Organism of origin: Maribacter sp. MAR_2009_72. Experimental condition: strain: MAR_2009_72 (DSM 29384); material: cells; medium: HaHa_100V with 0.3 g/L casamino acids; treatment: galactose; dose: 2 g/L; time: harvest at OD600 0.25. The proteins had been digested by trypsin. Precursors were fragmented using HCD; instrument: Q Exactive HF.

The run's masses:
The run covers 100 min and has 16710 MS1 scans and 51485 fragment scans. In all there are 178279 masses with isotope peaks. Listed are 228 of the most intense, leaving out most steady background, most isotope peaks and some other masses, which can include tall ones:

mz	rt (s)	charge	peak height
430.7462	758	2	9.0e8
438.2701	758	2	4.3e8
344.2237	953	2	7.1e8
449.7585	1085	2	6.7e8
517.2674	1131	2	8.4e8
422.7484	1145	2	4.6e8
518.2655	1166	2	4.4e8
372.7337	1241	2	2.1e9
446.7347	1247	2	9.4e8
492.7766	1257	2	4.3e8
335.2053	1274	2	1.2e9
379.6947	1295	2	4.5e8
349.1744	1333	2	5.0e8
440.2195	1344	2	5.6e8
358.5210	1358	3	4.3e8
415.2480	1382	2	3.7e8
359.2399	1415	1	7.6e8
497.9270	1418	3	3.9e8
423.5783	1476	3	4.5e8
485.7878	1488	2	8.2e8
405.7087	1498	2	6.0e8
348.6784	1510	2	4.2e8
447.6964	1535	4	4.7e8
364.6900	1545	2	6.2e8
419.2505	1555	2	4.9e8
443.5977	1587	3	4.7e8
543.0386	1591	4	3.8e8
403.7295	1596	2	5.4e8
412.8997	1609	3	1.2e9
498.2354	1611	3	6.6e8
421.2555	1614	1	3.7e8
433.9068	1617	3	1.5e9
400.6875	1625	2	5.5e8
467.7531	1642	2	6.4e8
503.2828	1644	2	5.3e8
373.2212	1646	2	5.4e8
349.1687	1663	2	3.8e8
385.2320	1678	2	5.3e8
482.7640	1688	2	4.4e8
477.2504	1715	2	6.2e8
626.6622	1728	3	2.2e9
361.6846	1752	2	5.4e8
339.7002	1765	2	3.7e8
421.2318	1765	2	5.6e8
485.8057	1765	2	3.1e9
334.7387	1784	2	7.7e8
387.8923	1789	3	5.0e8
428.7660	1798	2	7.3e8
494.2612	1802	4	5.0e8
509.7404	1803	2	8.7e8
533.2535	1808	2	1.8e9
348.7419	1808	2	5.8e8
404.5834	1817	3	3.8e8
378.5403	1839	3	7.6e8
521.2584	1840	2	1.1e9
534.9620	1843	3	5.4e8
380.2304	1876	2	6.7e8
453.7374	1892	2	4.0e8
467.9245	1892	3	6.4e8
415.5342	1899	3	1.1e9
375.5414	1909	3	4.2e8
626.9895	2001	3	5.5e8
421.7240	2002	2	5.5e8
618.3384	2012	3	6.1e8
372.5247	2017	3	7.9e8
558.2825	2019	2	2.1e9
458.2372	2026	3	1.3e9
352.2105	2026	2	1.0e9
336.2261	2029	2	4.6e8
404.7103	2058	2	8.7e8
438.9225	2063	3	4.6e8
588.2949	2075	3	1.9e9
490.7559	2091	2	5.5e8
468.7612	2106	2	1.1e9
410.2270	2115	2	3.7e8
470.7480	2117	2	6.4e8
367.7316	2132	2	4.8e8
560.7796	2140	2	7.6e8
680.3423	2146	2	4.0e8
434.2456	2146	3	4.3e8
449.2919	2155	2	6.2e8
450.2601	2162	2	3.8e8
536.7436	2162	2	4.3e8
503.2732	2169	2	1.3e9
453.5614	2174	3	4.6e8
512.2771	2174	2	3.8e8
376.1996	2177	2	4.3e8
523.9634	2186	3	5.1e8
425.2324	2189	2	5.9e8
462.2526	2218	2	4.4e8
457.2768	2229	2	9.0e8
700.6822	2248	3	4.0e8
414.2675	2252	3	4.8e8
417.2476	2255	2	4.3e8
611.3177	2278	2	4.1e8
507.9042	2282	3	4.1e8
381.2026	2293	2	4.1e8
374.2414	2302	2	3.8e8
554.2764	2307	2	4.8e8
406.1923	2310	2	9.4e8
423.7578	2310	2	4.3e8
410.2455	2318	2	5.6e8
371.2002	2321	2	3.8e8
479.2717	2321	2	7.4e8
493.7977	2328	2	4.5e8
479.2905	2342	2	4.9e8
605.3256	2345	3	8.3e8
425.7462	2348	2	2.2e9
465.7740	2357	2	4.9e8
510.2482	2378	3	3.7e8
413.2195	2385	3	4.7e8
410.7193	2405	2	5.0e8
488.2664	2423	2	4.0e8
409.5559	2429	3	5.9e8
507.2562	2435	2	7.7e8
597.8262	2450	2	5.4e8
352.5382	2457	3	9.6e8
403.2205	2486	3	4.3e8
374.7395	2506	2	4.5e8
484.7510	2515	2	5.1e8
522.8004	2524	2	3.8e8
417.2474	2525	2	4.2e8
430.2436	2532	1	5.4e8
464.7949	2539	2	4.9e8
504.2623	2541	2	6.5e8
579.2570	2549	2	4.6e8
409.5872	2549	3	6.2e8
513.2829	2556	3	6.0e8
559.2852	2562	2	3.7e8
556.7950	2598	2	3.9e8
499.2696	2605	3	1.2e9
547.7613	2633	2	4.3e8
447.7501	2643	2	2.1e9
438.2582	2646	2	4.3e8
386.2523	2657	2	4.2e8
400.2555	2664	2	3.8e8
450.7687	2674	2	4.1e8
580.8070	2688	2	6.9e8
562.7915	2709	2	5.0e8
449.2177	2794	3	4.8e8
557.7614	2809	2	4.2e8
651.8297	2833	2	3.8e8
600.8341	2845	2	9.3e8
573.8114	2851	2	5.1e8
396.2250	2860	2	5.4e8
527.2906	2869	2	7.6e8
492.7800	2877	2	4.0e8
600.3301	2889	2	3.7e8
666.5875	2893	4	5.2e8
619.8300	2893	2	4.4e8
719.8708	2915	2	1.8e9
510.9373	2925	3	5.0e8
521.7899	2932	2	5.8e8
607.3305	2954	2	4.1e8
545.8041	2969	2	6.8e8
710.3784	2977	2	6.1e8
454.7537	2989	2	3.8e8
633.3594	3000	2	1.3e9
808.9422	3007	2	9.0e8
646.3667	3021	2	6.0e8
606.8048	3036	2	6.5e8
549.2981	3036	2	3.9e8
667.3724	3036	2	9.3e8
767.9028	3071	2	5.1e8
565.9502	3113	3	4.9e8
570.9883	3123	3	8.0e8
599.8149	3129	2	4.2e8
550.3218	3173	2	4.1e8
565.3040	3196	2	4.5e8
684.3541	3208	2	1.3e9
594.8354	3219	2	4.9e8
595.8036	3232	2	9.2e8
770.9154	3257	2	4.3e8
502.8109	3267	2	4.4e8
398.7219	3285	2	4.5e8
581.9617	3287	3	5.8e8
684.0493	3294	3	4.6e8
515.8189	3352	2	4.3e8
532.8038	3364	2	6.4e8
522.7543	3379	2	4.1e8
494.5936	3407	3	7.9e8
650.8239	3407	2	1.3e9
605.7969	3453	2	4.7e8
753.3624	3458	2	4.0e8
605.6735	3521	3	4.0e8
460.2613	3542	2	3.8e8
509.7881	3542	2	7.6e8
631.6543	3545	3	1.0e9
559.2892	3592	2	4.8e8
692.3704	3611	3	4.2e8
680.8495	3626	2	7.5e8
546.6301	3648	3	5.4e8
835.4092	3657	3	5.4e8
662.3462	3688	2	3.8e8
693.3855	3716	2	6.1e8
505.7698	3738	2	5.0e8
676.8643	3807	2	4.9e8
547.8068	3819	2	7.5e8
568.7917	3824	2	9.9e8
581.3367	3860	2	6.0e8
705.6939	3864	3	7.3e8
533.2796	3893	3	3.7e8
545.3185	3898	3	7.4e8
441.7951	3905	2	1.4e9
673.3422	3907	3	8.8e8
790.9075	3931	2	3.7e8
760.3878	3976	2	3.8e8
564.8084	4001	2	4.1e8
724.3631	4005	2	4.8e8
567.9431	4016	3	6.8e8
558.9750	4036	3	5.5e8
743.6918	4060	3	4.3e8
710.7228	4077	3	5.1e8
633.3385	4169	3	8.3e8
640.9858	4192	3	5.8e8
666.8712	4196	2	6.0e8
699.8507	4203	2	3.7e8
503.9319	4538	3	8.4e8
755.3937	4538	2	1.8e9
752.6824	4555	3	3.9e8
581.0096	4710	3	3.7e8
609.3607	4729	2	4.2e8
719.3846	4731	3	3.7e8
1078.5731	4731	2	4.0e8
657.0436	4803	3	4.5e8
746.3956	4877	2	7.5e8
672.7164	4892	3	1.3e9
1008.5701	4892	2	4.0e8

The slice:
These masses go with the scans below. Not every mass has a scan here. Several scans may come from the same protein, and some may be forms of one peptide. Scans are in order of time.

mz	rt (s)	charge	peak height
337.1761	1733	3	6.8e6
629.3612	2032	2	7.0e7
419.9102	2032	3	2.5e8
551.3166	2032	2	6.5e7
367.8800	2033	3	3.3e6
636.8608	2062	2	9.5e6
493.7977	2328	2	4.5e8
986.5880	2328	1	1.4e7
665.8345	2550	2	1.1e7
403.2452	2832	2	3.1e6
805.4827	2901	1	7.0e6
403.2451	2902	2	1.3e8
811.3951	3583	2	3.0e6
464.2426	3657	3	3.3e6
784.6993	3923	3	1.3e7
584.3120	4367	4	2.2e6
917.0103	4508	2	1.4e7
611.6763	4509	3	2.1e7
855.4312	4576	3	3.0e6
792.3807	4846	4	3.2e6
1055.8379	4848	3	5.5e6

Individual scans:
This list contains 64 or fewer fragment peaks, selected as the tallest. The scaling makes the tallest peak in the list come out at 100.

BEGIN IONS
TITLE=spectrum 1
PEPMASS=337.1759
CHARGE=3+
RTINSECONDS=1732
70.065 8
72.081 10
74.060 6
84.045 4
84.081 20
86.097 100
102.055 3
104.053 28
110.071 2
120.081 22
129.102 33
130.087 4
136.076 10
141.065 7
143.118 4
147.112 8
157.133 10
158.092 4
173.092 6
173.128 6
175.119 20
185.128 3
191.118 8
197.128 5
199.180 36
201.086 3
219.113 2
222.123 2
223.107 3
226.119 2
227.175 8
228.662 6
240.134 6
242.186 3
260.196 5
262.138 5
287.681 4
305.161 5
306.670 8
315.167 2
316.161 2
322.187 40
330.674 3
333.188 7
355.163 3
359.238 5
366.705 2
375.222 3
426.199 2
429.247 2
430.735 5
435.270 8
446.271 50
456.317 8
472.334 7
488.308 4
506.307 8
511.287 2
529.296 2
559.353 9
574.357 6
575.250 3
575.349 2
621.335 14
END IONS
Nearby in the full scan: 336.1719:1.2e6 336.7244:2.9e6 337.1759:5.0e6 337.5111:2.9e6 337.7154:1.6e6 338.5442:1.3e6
Likeliest peptide: MEKDAIFR, high
Fragment matches: 84.045 = immonium E-H2O | 84.081 = immonium K-NH3 | 86.097 = immonium L/I | 102.055 = immonium E | 104.053 = immonium M | 120.081 = immonium F | 157.133 = internal-AI-CO | 158.092 = y1-NH3 | 175.119 = y1 | 185.128 = internal-AI | 305.161 = y2-NH3 | 315.167 = internal-KDA | 322.187 = y2 | 366.705 = y6-NH3(2+) | 375.222 = y6(2+) | 430.735 = y7-H2O(2+) | 435.270 = y3 | 506.307 = y4 | 575.250 = b5 | 621.335 = y5

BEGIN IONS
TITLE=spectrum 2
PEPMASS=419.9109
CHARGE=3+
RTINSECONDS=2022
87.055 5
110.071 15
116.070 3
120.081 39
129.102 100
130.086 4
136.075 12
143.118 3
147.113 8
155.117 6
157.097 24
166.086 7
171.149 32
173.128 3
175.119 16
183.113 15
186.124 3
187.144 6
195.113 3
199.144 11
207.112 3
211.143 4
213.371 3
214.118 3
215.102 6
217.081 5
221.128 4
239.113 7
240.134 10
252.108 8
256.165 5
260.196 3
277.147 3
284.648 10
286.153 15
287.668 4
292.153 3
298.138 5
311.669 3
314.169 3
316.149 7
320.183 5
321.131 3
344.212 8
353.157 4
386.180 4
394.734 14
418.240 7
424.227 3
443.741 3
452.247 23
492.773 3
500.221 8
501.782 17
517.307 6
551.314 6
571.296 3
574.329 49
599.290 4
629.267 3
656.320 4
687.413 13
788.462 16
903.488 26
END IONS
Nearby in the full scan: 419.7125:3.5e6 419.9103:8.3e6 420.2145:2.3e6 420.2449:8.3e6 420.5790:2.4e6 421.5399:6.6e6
Likeliest peptide: GVVVDTIGVKDR, high
Fragment matches: 129.102 = a2 | 157.097 = b2 | 171.149 = internal-VV-CO | 175.119 = y1 | 199.144 = internal-VV | 215.102 = internal-VD | 217.081 = internal-DT | 256.165 = b3 | 287.668 = y5(2+) | 298.138 = internal-VDT-H2O | 314.169 = internal-VVD | 316.149 = internal-VDT | 344.212 = y6(2+) | 394.734 = y7(2+) | 418.240 = y3 | 452.247 = y8(2+) | 492.773 = y9-H2O(2+) | 501.782 = y9(2+) | 517.307 = y4 | 551.314 = y10(2+) | 574.329 = y5 | 687.413 = y6 | 788.462 = y7 | 903.488 = y8

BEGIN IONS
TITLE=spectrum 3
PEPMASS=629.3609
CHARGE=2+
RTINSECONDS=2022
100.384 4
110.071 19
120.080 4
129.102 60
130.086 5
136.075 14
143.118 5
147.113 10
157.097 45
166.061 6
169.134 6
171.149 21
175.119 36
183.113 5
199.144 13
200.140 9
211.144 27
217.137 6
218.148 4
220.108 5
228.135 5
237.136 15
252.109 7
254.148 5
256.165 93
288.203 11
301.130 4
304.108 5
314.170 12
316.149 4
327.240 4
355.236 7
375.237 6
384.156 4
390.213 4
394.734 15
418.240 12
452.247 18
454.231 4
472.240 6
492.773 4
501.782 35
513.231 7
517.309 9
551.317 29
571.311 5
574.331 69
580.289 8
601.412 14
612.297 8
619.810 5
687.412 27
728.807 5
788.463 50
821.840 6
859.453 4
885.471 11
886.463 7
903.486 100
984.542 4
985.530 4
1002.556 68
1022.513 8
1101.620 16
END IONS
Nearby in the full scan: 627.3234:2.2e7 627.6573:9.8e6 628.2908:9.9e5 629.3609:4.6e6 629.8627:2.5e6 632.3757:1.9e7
The same neutral mass as scan 2, at another charge and at about the same time. Recurring here: scan 2's y5, y6, y7, y7(2+), y8, y8(2+), y9(2+) and y10(2+).
Likeliest peptide: GVVVDTIGVKDR, high
Fragment matches: 129.102 = a2 | 157.097 = b2 | 171.149 = internal-VV-CO | 175.119 = y1 | 199.144 = internal-VV | 256.165 = b3 | 314.170 = internal-VVD | 316.149 = internal-VDT | 327.240 = a4 | 355.236 = b4 | 394.734 = y7(2+) | 418.240 = y3 | 452.247 = y8(2+) | 492.773 = y9-H2O(2+) | 501.782 = y9(2+) | 517.309 = y4 | 551.317 = y10(2+) | 571.311 = b6 | 574.331 = y5 | 687.412 = y6 | 788.463 = y7 | 885.471 = y8-H2O | 886.463 = y8-NH3 | 903.486 = y8 | 984.542 = y9-H2O | 985.530 = y9-NH3 | 1002.556 = y9 | 1101.620 = y10

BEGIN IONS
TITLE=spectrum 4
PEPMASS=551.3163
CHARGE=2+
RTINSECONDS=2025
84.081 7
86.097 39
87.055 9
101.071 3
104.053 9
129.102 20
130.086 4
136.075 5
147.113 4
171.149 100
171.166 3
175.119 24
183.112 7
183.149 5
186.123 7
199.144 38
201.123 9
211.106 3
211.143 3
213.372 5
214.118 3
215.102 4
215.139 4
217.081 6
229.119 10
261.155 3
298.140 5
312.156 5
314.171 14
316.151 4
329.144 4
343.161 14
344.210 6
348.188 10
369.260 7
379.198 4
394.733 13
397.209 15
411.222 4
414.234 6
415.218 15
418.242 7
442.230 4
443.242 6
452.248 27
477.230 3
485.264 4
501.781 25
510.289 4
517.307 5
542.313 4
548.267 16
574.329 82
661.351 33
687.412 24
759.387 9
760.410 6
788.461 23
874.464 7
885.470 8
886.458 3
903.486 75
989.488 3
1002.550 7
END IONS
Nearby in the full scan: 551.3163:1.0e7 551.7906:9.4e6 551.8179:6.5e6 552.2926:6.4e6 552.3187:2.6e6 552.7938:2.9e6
Relative to scan 3, the neutral mass is about 156.09 Da lighter. The two peak together, so the shorter may have broken off the longer in the ion source. Recurring here: scan 3's y5, y6, y7, y7(2+), y8, y8(2+), y9 and y9(2+). Shifted by that mass: scan 3's b4 to 199.144 (b2 here), b6 to 415.218 (b4 here).
Likeliest peptide: VVDTIGVKDR, high
Fragment matches: 84.081 = immonium K-NH3 | 86.097 = immonium L/I | 171.149 = a2 | 175.119 = y1 | 199.144 = b2 | 215.102 = internal-VD | 215.139 = internal-TI | 217.081 = internal-DT | 298.140 = internal-VDT-H2O | 314.171 = b3 | 316.151 = internal-VDT | 344.210 = y6(2+) | 394.733 = y7(2+) | 397.209 = b4-H2O | 415.218 = b4 | 418.242 = y3 | 443.242 = y8-H2O(2+) | 452.248 = y8(2+) | 501.781 = y9(2+) | 510.289 = b5-H2O | 517.307 = y4 | 542.313 = prec-H2O(2+) | 574.329 = y5 | 687.412 = y6 | 788.461 = y7 | 885.470 = y8-H2O | 886.458 = y8-NH3 | 903.486 = y8 | 1002.550 = y9

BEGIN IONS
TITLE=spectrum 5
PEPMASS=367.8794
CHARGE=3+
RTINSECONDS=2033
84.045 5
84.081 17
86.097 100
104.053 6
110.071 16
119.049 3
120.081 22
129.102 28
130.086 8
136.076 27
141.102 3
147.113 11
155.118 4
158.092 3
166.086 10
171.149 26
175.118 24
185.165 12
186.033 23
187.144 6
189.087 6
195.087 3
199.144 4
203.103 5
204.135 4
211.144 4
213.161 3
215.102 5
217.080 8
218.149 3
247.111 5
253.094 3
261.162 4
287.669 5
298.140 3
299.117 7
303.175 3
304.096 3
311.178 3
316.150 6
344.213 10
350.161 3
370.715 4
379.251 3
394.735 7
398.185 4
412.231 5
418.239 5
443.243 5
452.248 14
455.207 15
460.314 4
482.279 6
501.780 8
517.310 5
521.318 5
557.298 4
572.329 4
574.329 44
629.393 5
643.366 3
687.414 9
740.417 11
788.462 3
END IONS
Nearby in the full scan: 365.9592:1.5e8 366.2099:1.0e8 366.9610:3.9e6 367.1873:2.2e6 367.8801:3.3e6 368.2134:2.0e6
Same neutral mass as scan 4, in a different charge state and at about the same time. Recurring here: scan 4's y4, y5, y6, y6(2+), y7, y7(2+), y8(2+) and y9(2+).
Likeliest peptide: VVDTIGVKDR, high
Fragment matches: 84.081 = immonium K-NH3 | 86.097 = immonium L/I | 158.092 = y1-NH3 | 171.149 = a2 | 175.118 = y1 | 189.087 = internal-DT-CO | 199.144 = b2 | 215.102 = internal-VD | 217.080 = internal-DT | 287.669 = y5(2+) | 298.140 = internal-VDT-H2O | 316.150 = internal-VDT | 344.213 = y6(2+) | 394.735 = y7(2+) | 418.239 = y3 | 443.243 = y8-H2O(2+) | 452.248 = y8(2+) | 501.780 = y9(2+) | 517.310 = y4 | 557.298 = y5-NH3 | 574.329 = y5 | 687.414 = y6 | 788.462 = y7

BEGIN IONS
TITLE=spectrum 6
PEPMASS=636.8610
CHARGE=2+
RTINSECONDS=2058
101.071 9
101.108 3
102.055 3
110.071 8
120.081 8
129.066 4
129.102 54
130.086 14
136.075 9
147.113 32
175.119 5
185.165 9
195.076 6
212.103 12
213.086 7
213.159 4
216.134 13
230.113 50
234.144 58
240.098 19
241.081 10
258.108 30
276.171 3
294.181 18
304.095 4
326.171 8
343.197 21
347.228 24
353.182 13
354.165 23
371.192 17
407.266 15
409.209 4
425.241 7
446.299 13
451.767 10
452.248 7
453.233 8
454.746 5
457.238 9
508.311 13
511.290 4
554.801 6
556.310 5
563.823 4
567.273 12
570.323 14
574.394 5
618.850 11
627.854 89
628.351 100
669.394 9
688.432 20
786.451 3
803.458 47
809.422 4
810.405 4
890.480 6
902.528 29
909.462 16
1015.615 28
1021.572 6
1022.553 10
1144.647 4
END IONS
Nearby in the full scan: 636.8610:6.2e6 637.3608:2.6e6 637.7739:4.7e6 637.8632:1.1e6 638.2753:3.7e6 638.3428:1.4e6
Likeliest peptide: QELVDNKVISK, high
Fragment matches: 101.071 = a1 | 101.108 = immonium K | 102.055 = immonium E | 129.102 = y1-H2O | 130.086 = y1-NH3 | 147.113 = y1 | 185.165 = internal-LV-CO | 213.159 = internal-LV | 216.134 = y2-H2O | 230.113 = a2 | 234.144 = y2 | 240.098 = b2-H2O | 241.081 = b2-NH3 | 258.108 = b2 | 343.197 = a3 | 347.228 = y3 | 353.182 = b3-H2O | 354.165 = b3-NH3 | 371.192 = b3 | 446.299 = y4 | 451.767 = y8(2+) | 452.248 = b4-H2O | 453.233 = b4-NH3 | 454.746 = b8-H2O(2+) | 457.238 = internal-VDNK | 508.311 = y9(2+) | 511.290 = b9-H2O(2+) | 554.801 = b10-H2O(2+) | 563.823 = y10-H2O(2+) | 567.273 = b5-H2O | 574.394 = y5 | 627.854 = prec-H2O(2+) | 628.351 = prec-NH3(2+) | 688.432 = y6 | 803.458 = y7 | 809.422 = b7-H2O | 810.405 = b7-NH3 | 902.528 = y8 | 909.462 = b8-NH3 | 1015.615 = y9 | 1021.572 = b9-H2O | 1022.553 = b9-NH3 | 1144.647 = y10

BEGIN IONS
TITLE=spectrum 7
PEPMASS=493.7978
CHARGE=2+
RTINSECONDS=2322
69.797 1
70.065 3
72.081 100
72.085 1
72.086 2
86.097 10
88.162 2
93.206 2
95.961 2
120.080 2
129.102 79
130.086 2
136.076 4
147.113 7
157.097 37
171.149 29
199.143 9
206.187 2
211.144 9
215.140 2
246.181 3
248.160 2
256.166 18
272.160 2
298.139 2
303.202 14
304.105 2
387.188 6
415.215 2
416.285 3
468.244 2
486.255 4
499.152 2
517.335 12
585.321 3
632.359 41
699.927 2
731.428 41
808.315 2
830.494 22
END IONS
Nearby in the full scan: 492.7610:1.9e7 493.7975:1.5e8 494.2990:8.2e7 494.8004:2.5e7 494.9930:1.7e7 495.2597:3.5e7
Compared with scan 3, the neutral mass is about 271.13 Da lighter. The peaks in common include scan 3's b2 and b3. Shifted by that mass: that scan's y3 to 147.113 (y1 here), y4 to 246.181 (y2 here), y5 to 303.202 (y3 here), y6 to 416.285 (y4 here), y7 to 517.335 (y5 here).
Likeliest peptide: GVVVDTIGVK, high
Fragment matches: 72.081 = immonium V | 86.097 = immonium L/I | 129.102 = a2 | 130.086 = y1-NH3 | 147.113 = y1 | 157.097 = b2 | 171.149 = internal-VV-CO | 199.143 = internal-VV | 215.140 = internal-TI | 246.181 = y2 | 256.166 = b3 | 272.160 = internal-TIG | 303.202 = y3 | 387.188 = internal-DTIG | 415.215 = internal-VVDT | 416.285 = y4 | 517.335 = y5 | 632.359 = y6 | 731.428 = y7 | 830.494 = y8

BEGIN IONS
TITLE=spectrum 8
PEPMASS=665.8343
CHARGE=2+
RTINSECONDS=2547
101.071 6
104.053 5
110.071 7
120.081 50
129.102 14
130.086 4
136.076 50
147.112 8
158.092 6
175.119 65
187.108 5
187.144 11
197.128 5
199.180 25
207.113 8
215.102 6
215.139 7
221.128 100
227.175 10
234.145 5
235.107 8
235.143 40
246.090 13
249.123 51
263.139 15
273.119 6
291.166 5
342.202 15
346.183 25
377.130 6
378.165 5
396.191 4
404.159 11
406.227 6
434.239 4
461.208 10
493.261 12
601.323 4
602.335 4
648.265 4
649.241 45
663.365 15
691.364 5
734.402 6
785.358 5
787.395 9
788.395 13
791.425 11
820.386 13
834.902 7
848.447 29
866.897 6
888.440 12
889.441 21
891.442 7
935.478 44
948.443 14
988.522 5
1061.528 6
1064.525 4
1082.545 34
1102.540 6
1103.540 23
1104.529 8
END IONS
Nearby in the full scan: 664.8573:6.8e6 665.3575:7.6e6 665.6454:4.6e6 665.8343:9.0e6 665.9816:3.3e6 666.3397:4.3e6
Likeliest peptide: TFFSGGAGLSSTAK, high
Fragment matches: 120.081 = immonium F | 129.102 = y1-H2O | 130.086 = y1-NH3 | 147.112 = y1 | 221.128 = a2 | 249.123 = b2 | 273.119 = internal-SGGA | 396.191 = b3 | 406.227 = y4 | 493.261 = y5 | 663.365 = y7 | 734.402 = y8 | 791.425 = y9 | 848.447 = y10 | 935.478 = y11 | 1064.525 = y12-H2O | 1082.545 = y12
Likely interfering peptide: IIDVTGETPVER, 2+, precursor 664.86. Ions: 175.119 = y1 | 227.175 = b2 | 342.202 = b3 | 787.395 = y7 | 888.440 = y8 | 1102.540 = y10

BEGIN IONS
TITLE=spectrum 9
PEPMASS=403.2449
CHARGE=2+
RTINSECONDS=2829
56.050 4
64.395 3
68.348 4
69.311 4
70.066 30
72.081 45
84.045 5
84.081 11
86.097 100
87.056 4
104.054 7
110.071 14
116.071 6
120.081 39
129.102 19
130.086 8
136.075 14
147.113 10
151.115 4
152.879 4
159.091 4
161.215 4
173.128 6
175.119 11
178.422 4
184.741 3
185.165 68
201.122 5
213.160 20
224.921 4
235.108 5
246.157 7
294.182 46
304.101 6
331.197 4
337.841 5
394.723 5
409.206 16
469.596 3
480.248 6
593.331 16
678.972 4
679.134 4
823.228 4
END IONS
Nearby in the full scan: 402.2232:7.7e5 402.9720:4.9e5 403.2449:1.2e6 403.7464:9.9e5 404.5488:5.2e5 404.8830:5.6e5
Likeliest peptide: LVLADFK, high
Fragment matches: 72.081 = immonium V | 84.081 = immonium K-NH3 | 86.097 = immonium L/I | 120.081 = immonium F | 129.102 = y1-H2O | 130.086 = y1-NH3 | 147.113 = y1 | 185.165 = a2 | 213.160 = b2 | 294.182 = y2 | 409.206 = y3 | 480.248 = y4 | 593.331 = y5

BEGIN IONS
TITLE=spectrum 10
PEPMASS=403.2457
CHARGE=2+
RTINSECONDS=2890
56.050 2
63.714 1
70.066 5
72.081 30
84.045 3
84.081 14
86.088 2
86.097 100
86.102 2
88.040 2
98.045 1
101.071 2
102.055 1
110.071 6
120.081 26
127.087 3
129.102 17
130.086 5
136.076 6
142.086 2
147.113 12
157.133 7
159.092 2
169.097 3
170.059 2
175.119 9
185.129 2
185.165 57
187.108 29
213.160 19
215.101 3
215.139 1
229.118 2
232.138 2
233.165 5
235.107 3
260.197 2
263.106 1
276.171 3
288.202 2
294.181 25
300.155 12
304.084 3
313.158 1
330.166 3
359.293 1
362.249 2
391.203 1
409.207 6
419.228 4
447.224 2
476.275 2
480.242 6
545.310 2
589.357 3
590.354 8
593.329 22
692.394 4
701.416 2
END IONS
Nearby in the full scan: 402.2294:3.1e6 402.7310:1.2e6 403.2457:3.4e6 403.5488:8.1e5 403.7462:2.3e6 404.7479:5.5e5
The same precursor as scan 9. Shared peaks include that scan's b2, y1, y2, y3, y4 and y5.
Likeliest peptide: LVLADFK, high
Fragment matches: 72.081 = immonium V | 84.081 = immonium K-NH3 | 86.097 = immonium L/I | 88.040 = immonium D | 120.081 = immonium F | 129.102 = y1-H2O | 130.086 = y1-NH3 | 147.113 = y1 | 157.133 = internal-LA-CO | 185.129 = internal-LA | 185.165 = a2 | 213.160 = b2 | 276.171 = y2-H2O | 294.181 = y2 | 300.155 = internal-LAD | 409.207 = y3 | 447.224 = internal-LADF | 480.242 = y4 | 593.329 = y5 | 692.394 = y6

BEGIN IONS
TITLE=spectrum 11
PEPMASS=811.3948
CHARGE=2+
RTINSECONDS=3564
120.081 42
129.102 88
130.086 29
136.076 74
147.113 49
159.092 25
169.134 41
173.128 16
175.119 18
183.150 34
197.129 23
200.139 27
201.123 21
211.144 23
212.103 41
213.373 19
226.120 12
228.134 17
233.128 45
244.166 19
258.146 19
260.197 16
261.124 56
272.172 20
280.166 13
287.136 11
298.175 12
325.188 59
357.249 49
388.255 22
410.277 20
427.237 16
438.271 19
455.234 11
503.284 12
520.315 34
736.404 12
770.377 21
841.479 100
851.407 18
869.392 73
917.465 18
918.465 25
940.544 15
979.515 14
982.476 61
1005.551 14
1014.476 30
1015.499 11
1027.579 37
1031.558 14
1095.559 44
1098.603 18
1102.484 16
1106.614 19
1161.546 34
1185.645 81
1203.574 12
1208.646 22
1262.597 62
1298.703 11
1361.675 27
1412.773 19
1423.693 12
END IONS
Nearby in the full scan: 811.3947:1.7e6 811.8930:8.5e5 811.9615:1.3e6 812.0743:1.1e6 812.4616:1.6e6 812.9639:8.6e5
Likeliest peptide: YPVTFYDTDYPIK, high
Fragment matches: 120.081 = immonium F | 129.102 = y1-H2O | 130.086 = y1-NH3 | 136.076 = immonium Y | 147.113 = y1 | 233.128 = a2 | 260.197 = y2 | 261.124 = b2 | 280.166 = internal-PVT-H2O | 298.175 = internal-PVT | 357.249 = y3 | 503.284 = y4-NH3 | 520.315 = y4 | 851.407 = y7 | 1014.476 = y8 | 1102.484 = b9 | 1161.546 = y9 | 1262.597 = y10 | 1361.675 = y11

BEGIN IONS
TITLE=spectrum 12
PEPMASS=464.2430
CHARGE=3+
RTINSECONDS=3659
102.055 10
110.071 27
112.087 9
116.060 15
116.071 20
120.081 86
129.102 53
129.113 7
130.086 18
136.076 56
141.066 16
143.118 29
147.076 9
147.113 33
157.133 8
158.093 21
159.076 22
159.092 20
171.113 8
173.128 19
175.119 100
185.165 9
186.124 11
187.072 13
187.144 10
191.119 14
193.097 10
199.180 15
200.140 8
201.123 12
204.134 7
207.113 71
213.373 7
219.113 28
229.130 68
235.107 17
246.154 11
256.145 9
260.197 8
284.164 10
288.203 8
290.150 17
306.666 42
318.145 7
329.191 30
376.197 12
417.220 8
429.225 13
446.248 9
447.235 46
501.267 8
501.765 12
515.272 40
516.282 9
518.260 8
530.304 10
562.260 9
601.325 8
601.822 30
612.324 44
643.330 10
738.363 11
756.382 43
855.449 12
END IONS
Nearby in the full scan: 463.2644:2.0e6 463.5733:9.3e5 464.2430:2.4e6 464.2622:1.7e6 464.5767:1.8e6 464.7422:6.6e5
Likeliest peptide: SFTSLVGSPWGPR, high
Fragment matches: 112.087 = immonium R-NH3 | 120.081 = immonium F | 129.113 = immonium R | 158.093 = y1-NH3 | 159.092 = immonium W | 173.128 = internal-SL-CO | 175.119 = y1 | 201.123 = internal-SL | 207.113 = a2 | 235.107 = b2 | 306.666 = y5(2+) | 318.145 = b3-H2O | 329.191 = y3 | 515.272 = y4 | 518.260 = b5-H2O | 612.324 = y5 | 738.363 = y7-H2O | 756.382 = y7 | 855.449 = y8

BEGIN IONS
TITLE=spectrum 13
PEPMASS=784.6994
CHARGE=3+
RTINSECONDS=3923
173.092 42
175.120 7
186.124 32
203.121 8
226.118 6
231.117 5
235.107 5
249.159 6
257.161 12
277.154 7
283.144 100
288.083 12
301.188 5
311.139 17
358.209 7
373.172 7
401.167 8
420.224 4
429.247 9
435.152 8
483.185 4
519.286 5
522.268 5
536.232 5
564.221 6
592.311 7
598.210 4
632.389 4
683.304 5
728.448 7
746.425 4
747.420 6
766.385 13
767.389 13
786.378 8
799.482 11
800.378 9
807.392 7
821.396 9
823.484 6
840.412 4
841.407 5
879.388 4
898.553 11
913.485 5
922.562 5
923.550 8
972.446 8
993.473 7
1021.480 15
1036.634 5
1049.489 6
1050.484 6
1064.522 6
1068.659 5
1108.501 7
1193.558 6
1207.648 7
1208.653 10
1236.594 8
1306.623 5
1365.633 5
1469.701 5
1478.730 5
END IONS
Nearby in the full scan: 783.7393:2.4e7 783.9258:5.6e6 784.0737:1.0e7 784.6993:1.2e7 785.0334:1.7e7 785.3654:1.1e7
Likeliest peptide: YFGDDIYLEKDWNTYAGKPG, high
Fragment matches: 173.092 = y2 | 186.124 = internal-GK | 235.107 = internal-YA | 249.159 = internal-IY-CO | 257.161 = internal-AGK | 277.154 = internal-IY | 283.144 = a2 | 288.083 = internal-GDD | 301.188 = y3 | 311.139 = b2 | 358.209 = y4 | 373.172 = internal-EKD | 401.167 = internal-GDDI | 420.224 = internal-YAGK | 429.247 = y5 | 435.152 = internal-FGDD | 483.185 = b4 | 592.311 = y6 | 598.210 = b5 | 807.392 = y8 | 821.396 = y14(2+) | 993.473 = y9 | 1021.480 = y18(2+) | 1108.501 = y10 | 1236.594 = y11 | 1365.633 = y12 | 1478.730 = y13

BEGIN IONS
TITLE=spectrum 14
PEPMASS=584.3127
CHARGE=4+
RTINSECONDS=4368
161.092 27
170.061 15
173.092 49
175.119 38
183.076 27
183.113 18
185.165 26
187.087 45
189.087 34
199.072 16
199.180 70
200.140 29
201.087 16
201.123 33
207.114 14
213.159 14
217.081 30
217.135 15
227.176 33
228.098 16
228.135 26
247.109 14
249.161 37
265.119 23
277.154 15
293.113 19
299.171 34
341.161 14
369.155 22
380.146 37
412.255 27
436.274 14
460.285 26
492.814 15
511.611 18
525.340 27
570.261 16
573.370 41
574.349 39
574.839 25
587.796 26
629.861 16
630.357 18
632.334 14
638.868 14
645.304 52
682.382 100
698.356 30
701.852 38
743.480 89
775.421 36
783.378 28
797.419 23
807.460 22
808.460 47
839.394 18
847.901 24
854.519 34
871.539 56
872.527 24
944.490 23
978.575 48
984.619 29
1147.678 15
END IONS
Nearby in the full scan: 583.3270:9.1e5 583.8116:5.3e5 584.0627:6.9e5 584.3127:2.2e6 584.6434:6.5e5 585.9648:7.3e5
Likeliest peptide: IIINALEYLDTEFVKEHER with an M+2 precursor, high
Fragment matches: 175.119 = y1 | 199.180 = a2 | 227.176 = b2 | 299.171 = internal-INA | 412.255 = internal-IINA | 525.340 = b5 | 570.261 = y4 | 587.796 = y9(2+) | 645.304 = y10(2+) | 698.356 = y5 | 701.852 = y11(2+) | 783.378 = y12(2+) | 797.419 = y6 | 839.394 = y13-NH3(2+) | 847.901 = y13(2+) | 944.490 = y7

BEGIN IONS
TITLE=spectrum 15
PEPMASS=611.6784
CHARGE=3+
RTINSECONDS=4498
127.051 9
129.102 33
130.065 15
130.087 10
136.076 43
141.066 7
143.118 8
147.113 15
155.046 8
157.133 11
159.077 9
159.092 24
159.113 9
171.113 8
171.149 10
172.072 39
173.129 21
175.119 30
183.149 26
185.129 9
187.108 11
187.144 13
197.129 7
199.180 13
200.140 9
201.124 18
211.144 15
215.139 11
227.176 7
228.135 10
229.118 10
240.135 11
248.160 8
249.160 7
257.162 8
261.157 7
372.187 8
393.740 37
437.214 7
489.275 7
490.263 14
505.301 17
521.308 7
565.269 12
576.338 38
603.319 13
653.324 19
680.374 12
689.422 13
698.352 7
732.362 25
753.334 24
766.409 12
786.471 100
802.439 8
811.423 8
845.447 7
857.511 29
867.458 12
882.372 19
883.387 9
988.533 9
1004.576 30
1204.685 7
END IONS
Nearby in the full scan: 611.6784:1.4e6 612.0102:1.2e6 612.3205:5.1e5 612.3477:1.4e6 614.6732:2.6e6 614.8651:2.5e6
Likeliest peptide: GNISSVASIFAPIAGSITK, high
Fragment matches: 129.102 = y1-H2O | 130.087 = y1-NH3 | 147.113 = y1 | 155.046 = b2-NH3 | 172.072 = b2 | 248.160 = y2 | 257.162 = a3 | 372.187 = b4 | 393.740 = y8(2+) | 505.301 = y5 | 576.338 = y6 | 689.422 = y7 | 698.352 = b8-H2O | 786.471 = y8 | 811.423 = b9-H2O | 857.511 = y9 | 1004.576 = y10 | 1204.685 = y12

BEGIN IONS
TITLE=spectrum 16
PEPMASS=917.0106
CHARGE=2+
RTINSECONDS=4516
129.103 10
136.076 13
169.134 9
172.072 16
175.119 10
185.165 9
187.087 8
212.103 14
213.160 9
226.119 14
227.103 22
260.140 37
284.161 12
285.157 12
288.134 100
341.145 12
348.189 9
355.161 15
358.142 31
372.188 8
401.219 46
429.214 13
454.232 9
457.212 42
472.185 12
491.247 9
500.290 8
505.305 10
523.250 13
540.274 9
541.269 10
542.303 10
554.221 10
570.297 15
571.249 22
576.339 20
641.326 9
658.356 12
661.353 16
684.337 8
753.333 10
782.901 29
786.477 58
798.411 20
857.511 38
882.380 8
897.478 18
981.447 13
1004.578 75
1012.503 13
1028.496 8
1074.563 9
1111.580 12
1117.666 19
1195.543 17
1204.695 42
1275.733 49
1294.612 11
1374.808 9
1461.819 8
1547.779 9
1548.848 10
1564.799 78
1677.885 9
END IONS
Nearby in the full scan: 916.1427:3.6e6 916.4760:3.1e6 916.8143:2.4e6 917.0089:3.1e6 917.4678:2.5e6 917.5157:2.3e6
Same neutral mass as scan 15, in a different charge state and at about the same time. Shared peaks include that scan's b2, b4, y5, y6, y8, y9, y10 and y12.
Likeliest peptide: GNISSVASIFAPIAGSITK, high
Fragment matches: 129.103 = y1-H2O | 172.072 = b2 | 285.157 = b3 | 355.161 = b4-NH3 | 372.188 = b4 | 505.305 = y5 | 540.274 = b6-H2O | 541.269 = b6-NH3 | 576.339 = y6 | 786.477 = y8 | 857.511 = y9 | 1004.578 = y10 | 1117.666 = y11 | 1204.695 = y12 | 1275.733 = y13 | 1374.808 = y14 | 1461.819 = y15 | 1548.848 = y16

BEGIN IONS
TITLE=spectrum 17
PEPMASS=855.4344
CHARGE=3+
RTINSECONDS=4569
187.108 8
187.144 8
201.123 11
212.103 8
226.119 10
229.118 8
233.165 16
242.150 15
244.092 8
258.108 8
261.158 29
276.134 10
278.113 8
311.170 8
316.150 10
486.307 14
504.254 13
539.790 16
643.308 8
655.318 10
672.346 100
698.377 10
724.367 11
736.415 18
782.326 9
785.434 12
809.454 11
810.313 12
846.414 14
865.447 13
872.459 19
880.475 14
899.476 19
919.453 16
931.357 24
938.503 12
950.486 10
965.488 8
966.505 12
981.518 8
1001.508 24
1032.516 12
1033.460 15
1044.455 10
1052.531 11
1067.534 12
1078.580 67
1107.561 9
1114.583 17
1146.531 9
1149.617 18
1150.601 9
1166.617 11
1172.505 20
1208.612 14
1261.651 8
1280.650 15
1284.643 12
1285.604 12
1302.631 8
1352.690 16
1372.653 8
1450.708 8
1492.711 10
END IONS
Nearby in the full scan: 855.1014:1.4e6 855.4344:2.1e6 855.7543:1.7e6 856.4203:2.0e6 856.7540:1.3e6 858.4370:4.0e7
Likeliest peptide: GYFKVETLNYSFLESIPAGWNK with an M+1 precursor, high
Fragment matches: 226.119 = internal-PAG | 261.158 = y2 | 504.254 = y4 | 643.308 = b11-NH3(2+) | 655.318 = y6-NH3 | 672.346 = y6 | 724.367 = b6 | 785.434 = y7 | 846.414 = b14(2+) | 872.459 = y8 | 938.503 = b8 | 1001.508 = y9 | 1052.531 = b9 | 1114.583 = y10 | 1261.651 = y11 | 1284.643 = b11-H2O | 1285.604 = b11-NH3 | 1302.631 = b11

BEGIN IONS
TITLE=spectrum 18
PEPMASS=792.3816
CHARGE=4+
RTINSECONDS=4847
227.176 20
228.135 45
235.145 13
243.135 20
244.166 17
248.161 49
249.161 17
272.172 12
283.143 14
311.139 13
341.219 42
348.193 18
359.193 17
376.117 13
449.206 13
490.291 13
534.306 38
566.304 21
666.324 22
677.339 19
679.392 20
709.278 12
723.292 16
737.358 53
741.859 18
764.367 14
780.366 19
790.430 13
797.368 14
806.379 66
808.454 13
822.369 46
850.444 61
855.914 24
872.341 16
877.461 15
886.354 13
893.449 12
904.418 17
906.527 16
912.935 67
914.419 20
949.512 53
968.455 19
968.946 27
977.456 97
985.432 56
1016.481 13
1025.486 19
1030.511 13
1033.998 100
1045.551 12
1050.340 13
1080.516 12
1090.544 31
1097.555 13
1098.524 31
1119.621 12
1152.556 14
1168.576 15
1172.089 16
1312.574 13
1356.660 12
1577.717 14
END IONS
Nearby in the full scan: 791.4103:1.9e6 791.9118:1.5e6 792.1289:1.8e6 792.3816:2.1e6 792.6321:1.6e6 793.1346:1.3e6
Likeliest peptide: IAYVDMEYILENVEEYRDATEQLETK with an M+2 precursor, fairly high
Fragment matches: 227.176 = internal-IL | 243.135 = internal-LE | 248.161 = y2 | 348.193 = b3 | 359.193 = y3-H2O | 376.117 = internal-DME | 449.206 = internal-AYVD | 490.291 = y4 | 677.339 = y11(2+) | 741.859 = y12(2+) | 797.368 = y13-H2O(2+) | 806.379 = y13(2+) | 822.369 = b7 | 855.914 = y14(2+) | 904.418 = y15-NH3(2+) | 912.935 = y15(2+) | 968.455 = y16-H2O(2+) | 968.946 = y16-NH3(2+) | 977.456 = y16(2+) | 985.432 = b8 | 1016.481 = y9-H2O | 1025.486 = y17-NH3(2+) | 1033.998 = y17(2+) | 1080.516 = b9-H2O | 1090.544 = y18(2+) | 1098.524 = b9

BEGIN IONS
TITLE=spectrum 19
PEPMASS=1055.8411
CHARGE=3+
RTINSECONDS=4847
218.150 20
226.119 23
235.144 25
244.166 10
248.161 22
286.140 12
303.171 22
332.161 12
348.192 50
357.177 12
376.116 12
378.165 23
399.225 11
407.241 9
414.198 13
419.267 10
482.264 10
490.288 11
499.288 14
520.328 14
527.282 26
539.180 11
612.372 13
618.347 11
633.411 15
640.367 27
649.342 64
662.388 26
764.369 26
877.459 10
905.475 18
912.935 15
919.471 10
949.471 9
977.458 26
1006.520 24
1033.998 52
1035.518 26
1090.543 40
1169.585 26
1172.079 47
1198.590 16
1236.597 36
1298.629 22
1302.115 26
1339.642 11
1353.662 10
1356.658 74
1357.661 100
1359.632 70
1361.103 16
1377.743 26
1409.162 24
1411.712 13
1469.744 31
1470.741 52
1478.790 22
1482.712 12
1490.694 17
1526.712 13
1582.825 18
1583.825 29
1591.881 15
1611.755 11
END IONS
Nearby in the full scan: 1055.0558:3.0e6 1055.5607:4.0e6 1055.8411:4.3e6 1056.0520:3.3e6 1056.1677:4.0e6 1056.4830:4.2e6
Likeliest peptide: IAYVDMEYILENVEEYRDATEQLETK with an M+1 precursor, high
Fragment matches: 248.161 = y2 | 348.192 = b3 | 357.177 = internal-LEN | 376.116 = internal-DME | 378.165 = internal-YVD | 490.288 = y4 | 539.180 = internal-DMEY | 618.347 = y5 | 912.935 = y15(2+) | 919.471 = y8 | 977.458 = y16(2+) | 1033.998 = y17(2+) | 1090.543 = y18(2+) | 1172.079 = y19(2+) | 1236.597 = y20(2+) | 1302.115 = y21(2+) | 1353.662 = y11 | 1359.632 = y22(2+) | 1409.162 = y23(2+) | 1482.712 = y12 | 1490.694 = y24(2+) | 1611.755 = y13

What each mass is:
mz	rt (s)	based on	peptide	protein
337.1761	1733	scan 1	MEKDAIFR	Serine hydrolase (A0A223V4N9)
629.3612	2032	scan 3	GVVVDTIGVKDR	3-hexulose-6-phosphate synthase (A0ABY0UBX5)
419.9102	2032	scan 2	GVVVDTIGVKDR	3-hexulose-6-phosphate synthase (A0ABY0UBX5)
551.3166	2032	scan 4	VVDTIGVKDR	3-hexulose-6-phosphate synthase (A0ABY0UBX5)
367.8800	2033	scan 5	VVDTIGVKDR	3-hexulose-6-phosphate synthase (A0ABY0UBX5)
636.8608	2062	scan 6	QELVDNKVISK	-
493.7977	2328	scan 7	GVVVDTIGVK	3-hexulose-6-phosphate synthase (A0ABY0UBX5)
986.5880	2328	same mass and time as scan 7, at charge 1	GVVVDTIGVK	3-hexulose-6-phosphate synthase (A0ABY0UBX5)
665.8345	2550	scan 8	TFFSGGAGLSSTAK	Serine hydrolase (A0A223V4N9)
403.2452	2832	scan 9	LVLADFK	3-hexulose-6-phosphate synthase (A0ABY0UBX5)
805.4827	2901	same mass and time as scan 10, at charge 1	LVLADFK	3-hexulose-6-phosphate synthase (A0ABY0UBX5)
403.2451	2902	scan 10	LVLADFK	3-hexulose-6-phosphate synthase (A0ABY0UBX5)
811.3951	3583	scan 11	YPVTFYDTDYPIK	Serine hydrolase (A0A223V4N9)
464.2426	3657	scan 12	SFTSLVGSPWGPR	-
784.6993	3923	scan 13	YFGDDIYLEKDWNTYAGKPG	-
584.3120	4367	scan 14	IIINALEYLDTEFVKEHER with an M+2 precursor	-
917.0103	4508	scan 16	GNISSVASIFAPIAGSITK	-
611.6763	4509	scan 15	GNISSVASIFAPIAGSITK	-
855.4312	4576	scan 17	GYFKVETLNYSFLESIPAGWNK with an M+1 precursor	-
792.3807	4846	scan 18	IAYVDMEYILENVEEYRDATEQLETK with an M+2 precursor	-
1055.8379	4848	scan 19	IAYVDMEYILENVEEYRDATEQLETK with an M+1 precursor	-

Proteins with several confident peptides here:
- Scans 1, 8 and 11: 3 peptides of Serine hydrolase (CJ263_06015, A0A223V4N9, Maribacter cobaltidurans). These scans cover residues 90-97, 284-296 and 300-313 of its 428 residues.
- Scans 2, 3, 4, 5, 7, 9 and 10: 4 peptides of 3-hexulose-6-phosphate synthase (SAMN05192545_1345, A0ABY0UBX5, Maribacter dokdonensis). These scans cover residues 56-62 and 106-117 of its 209 residues.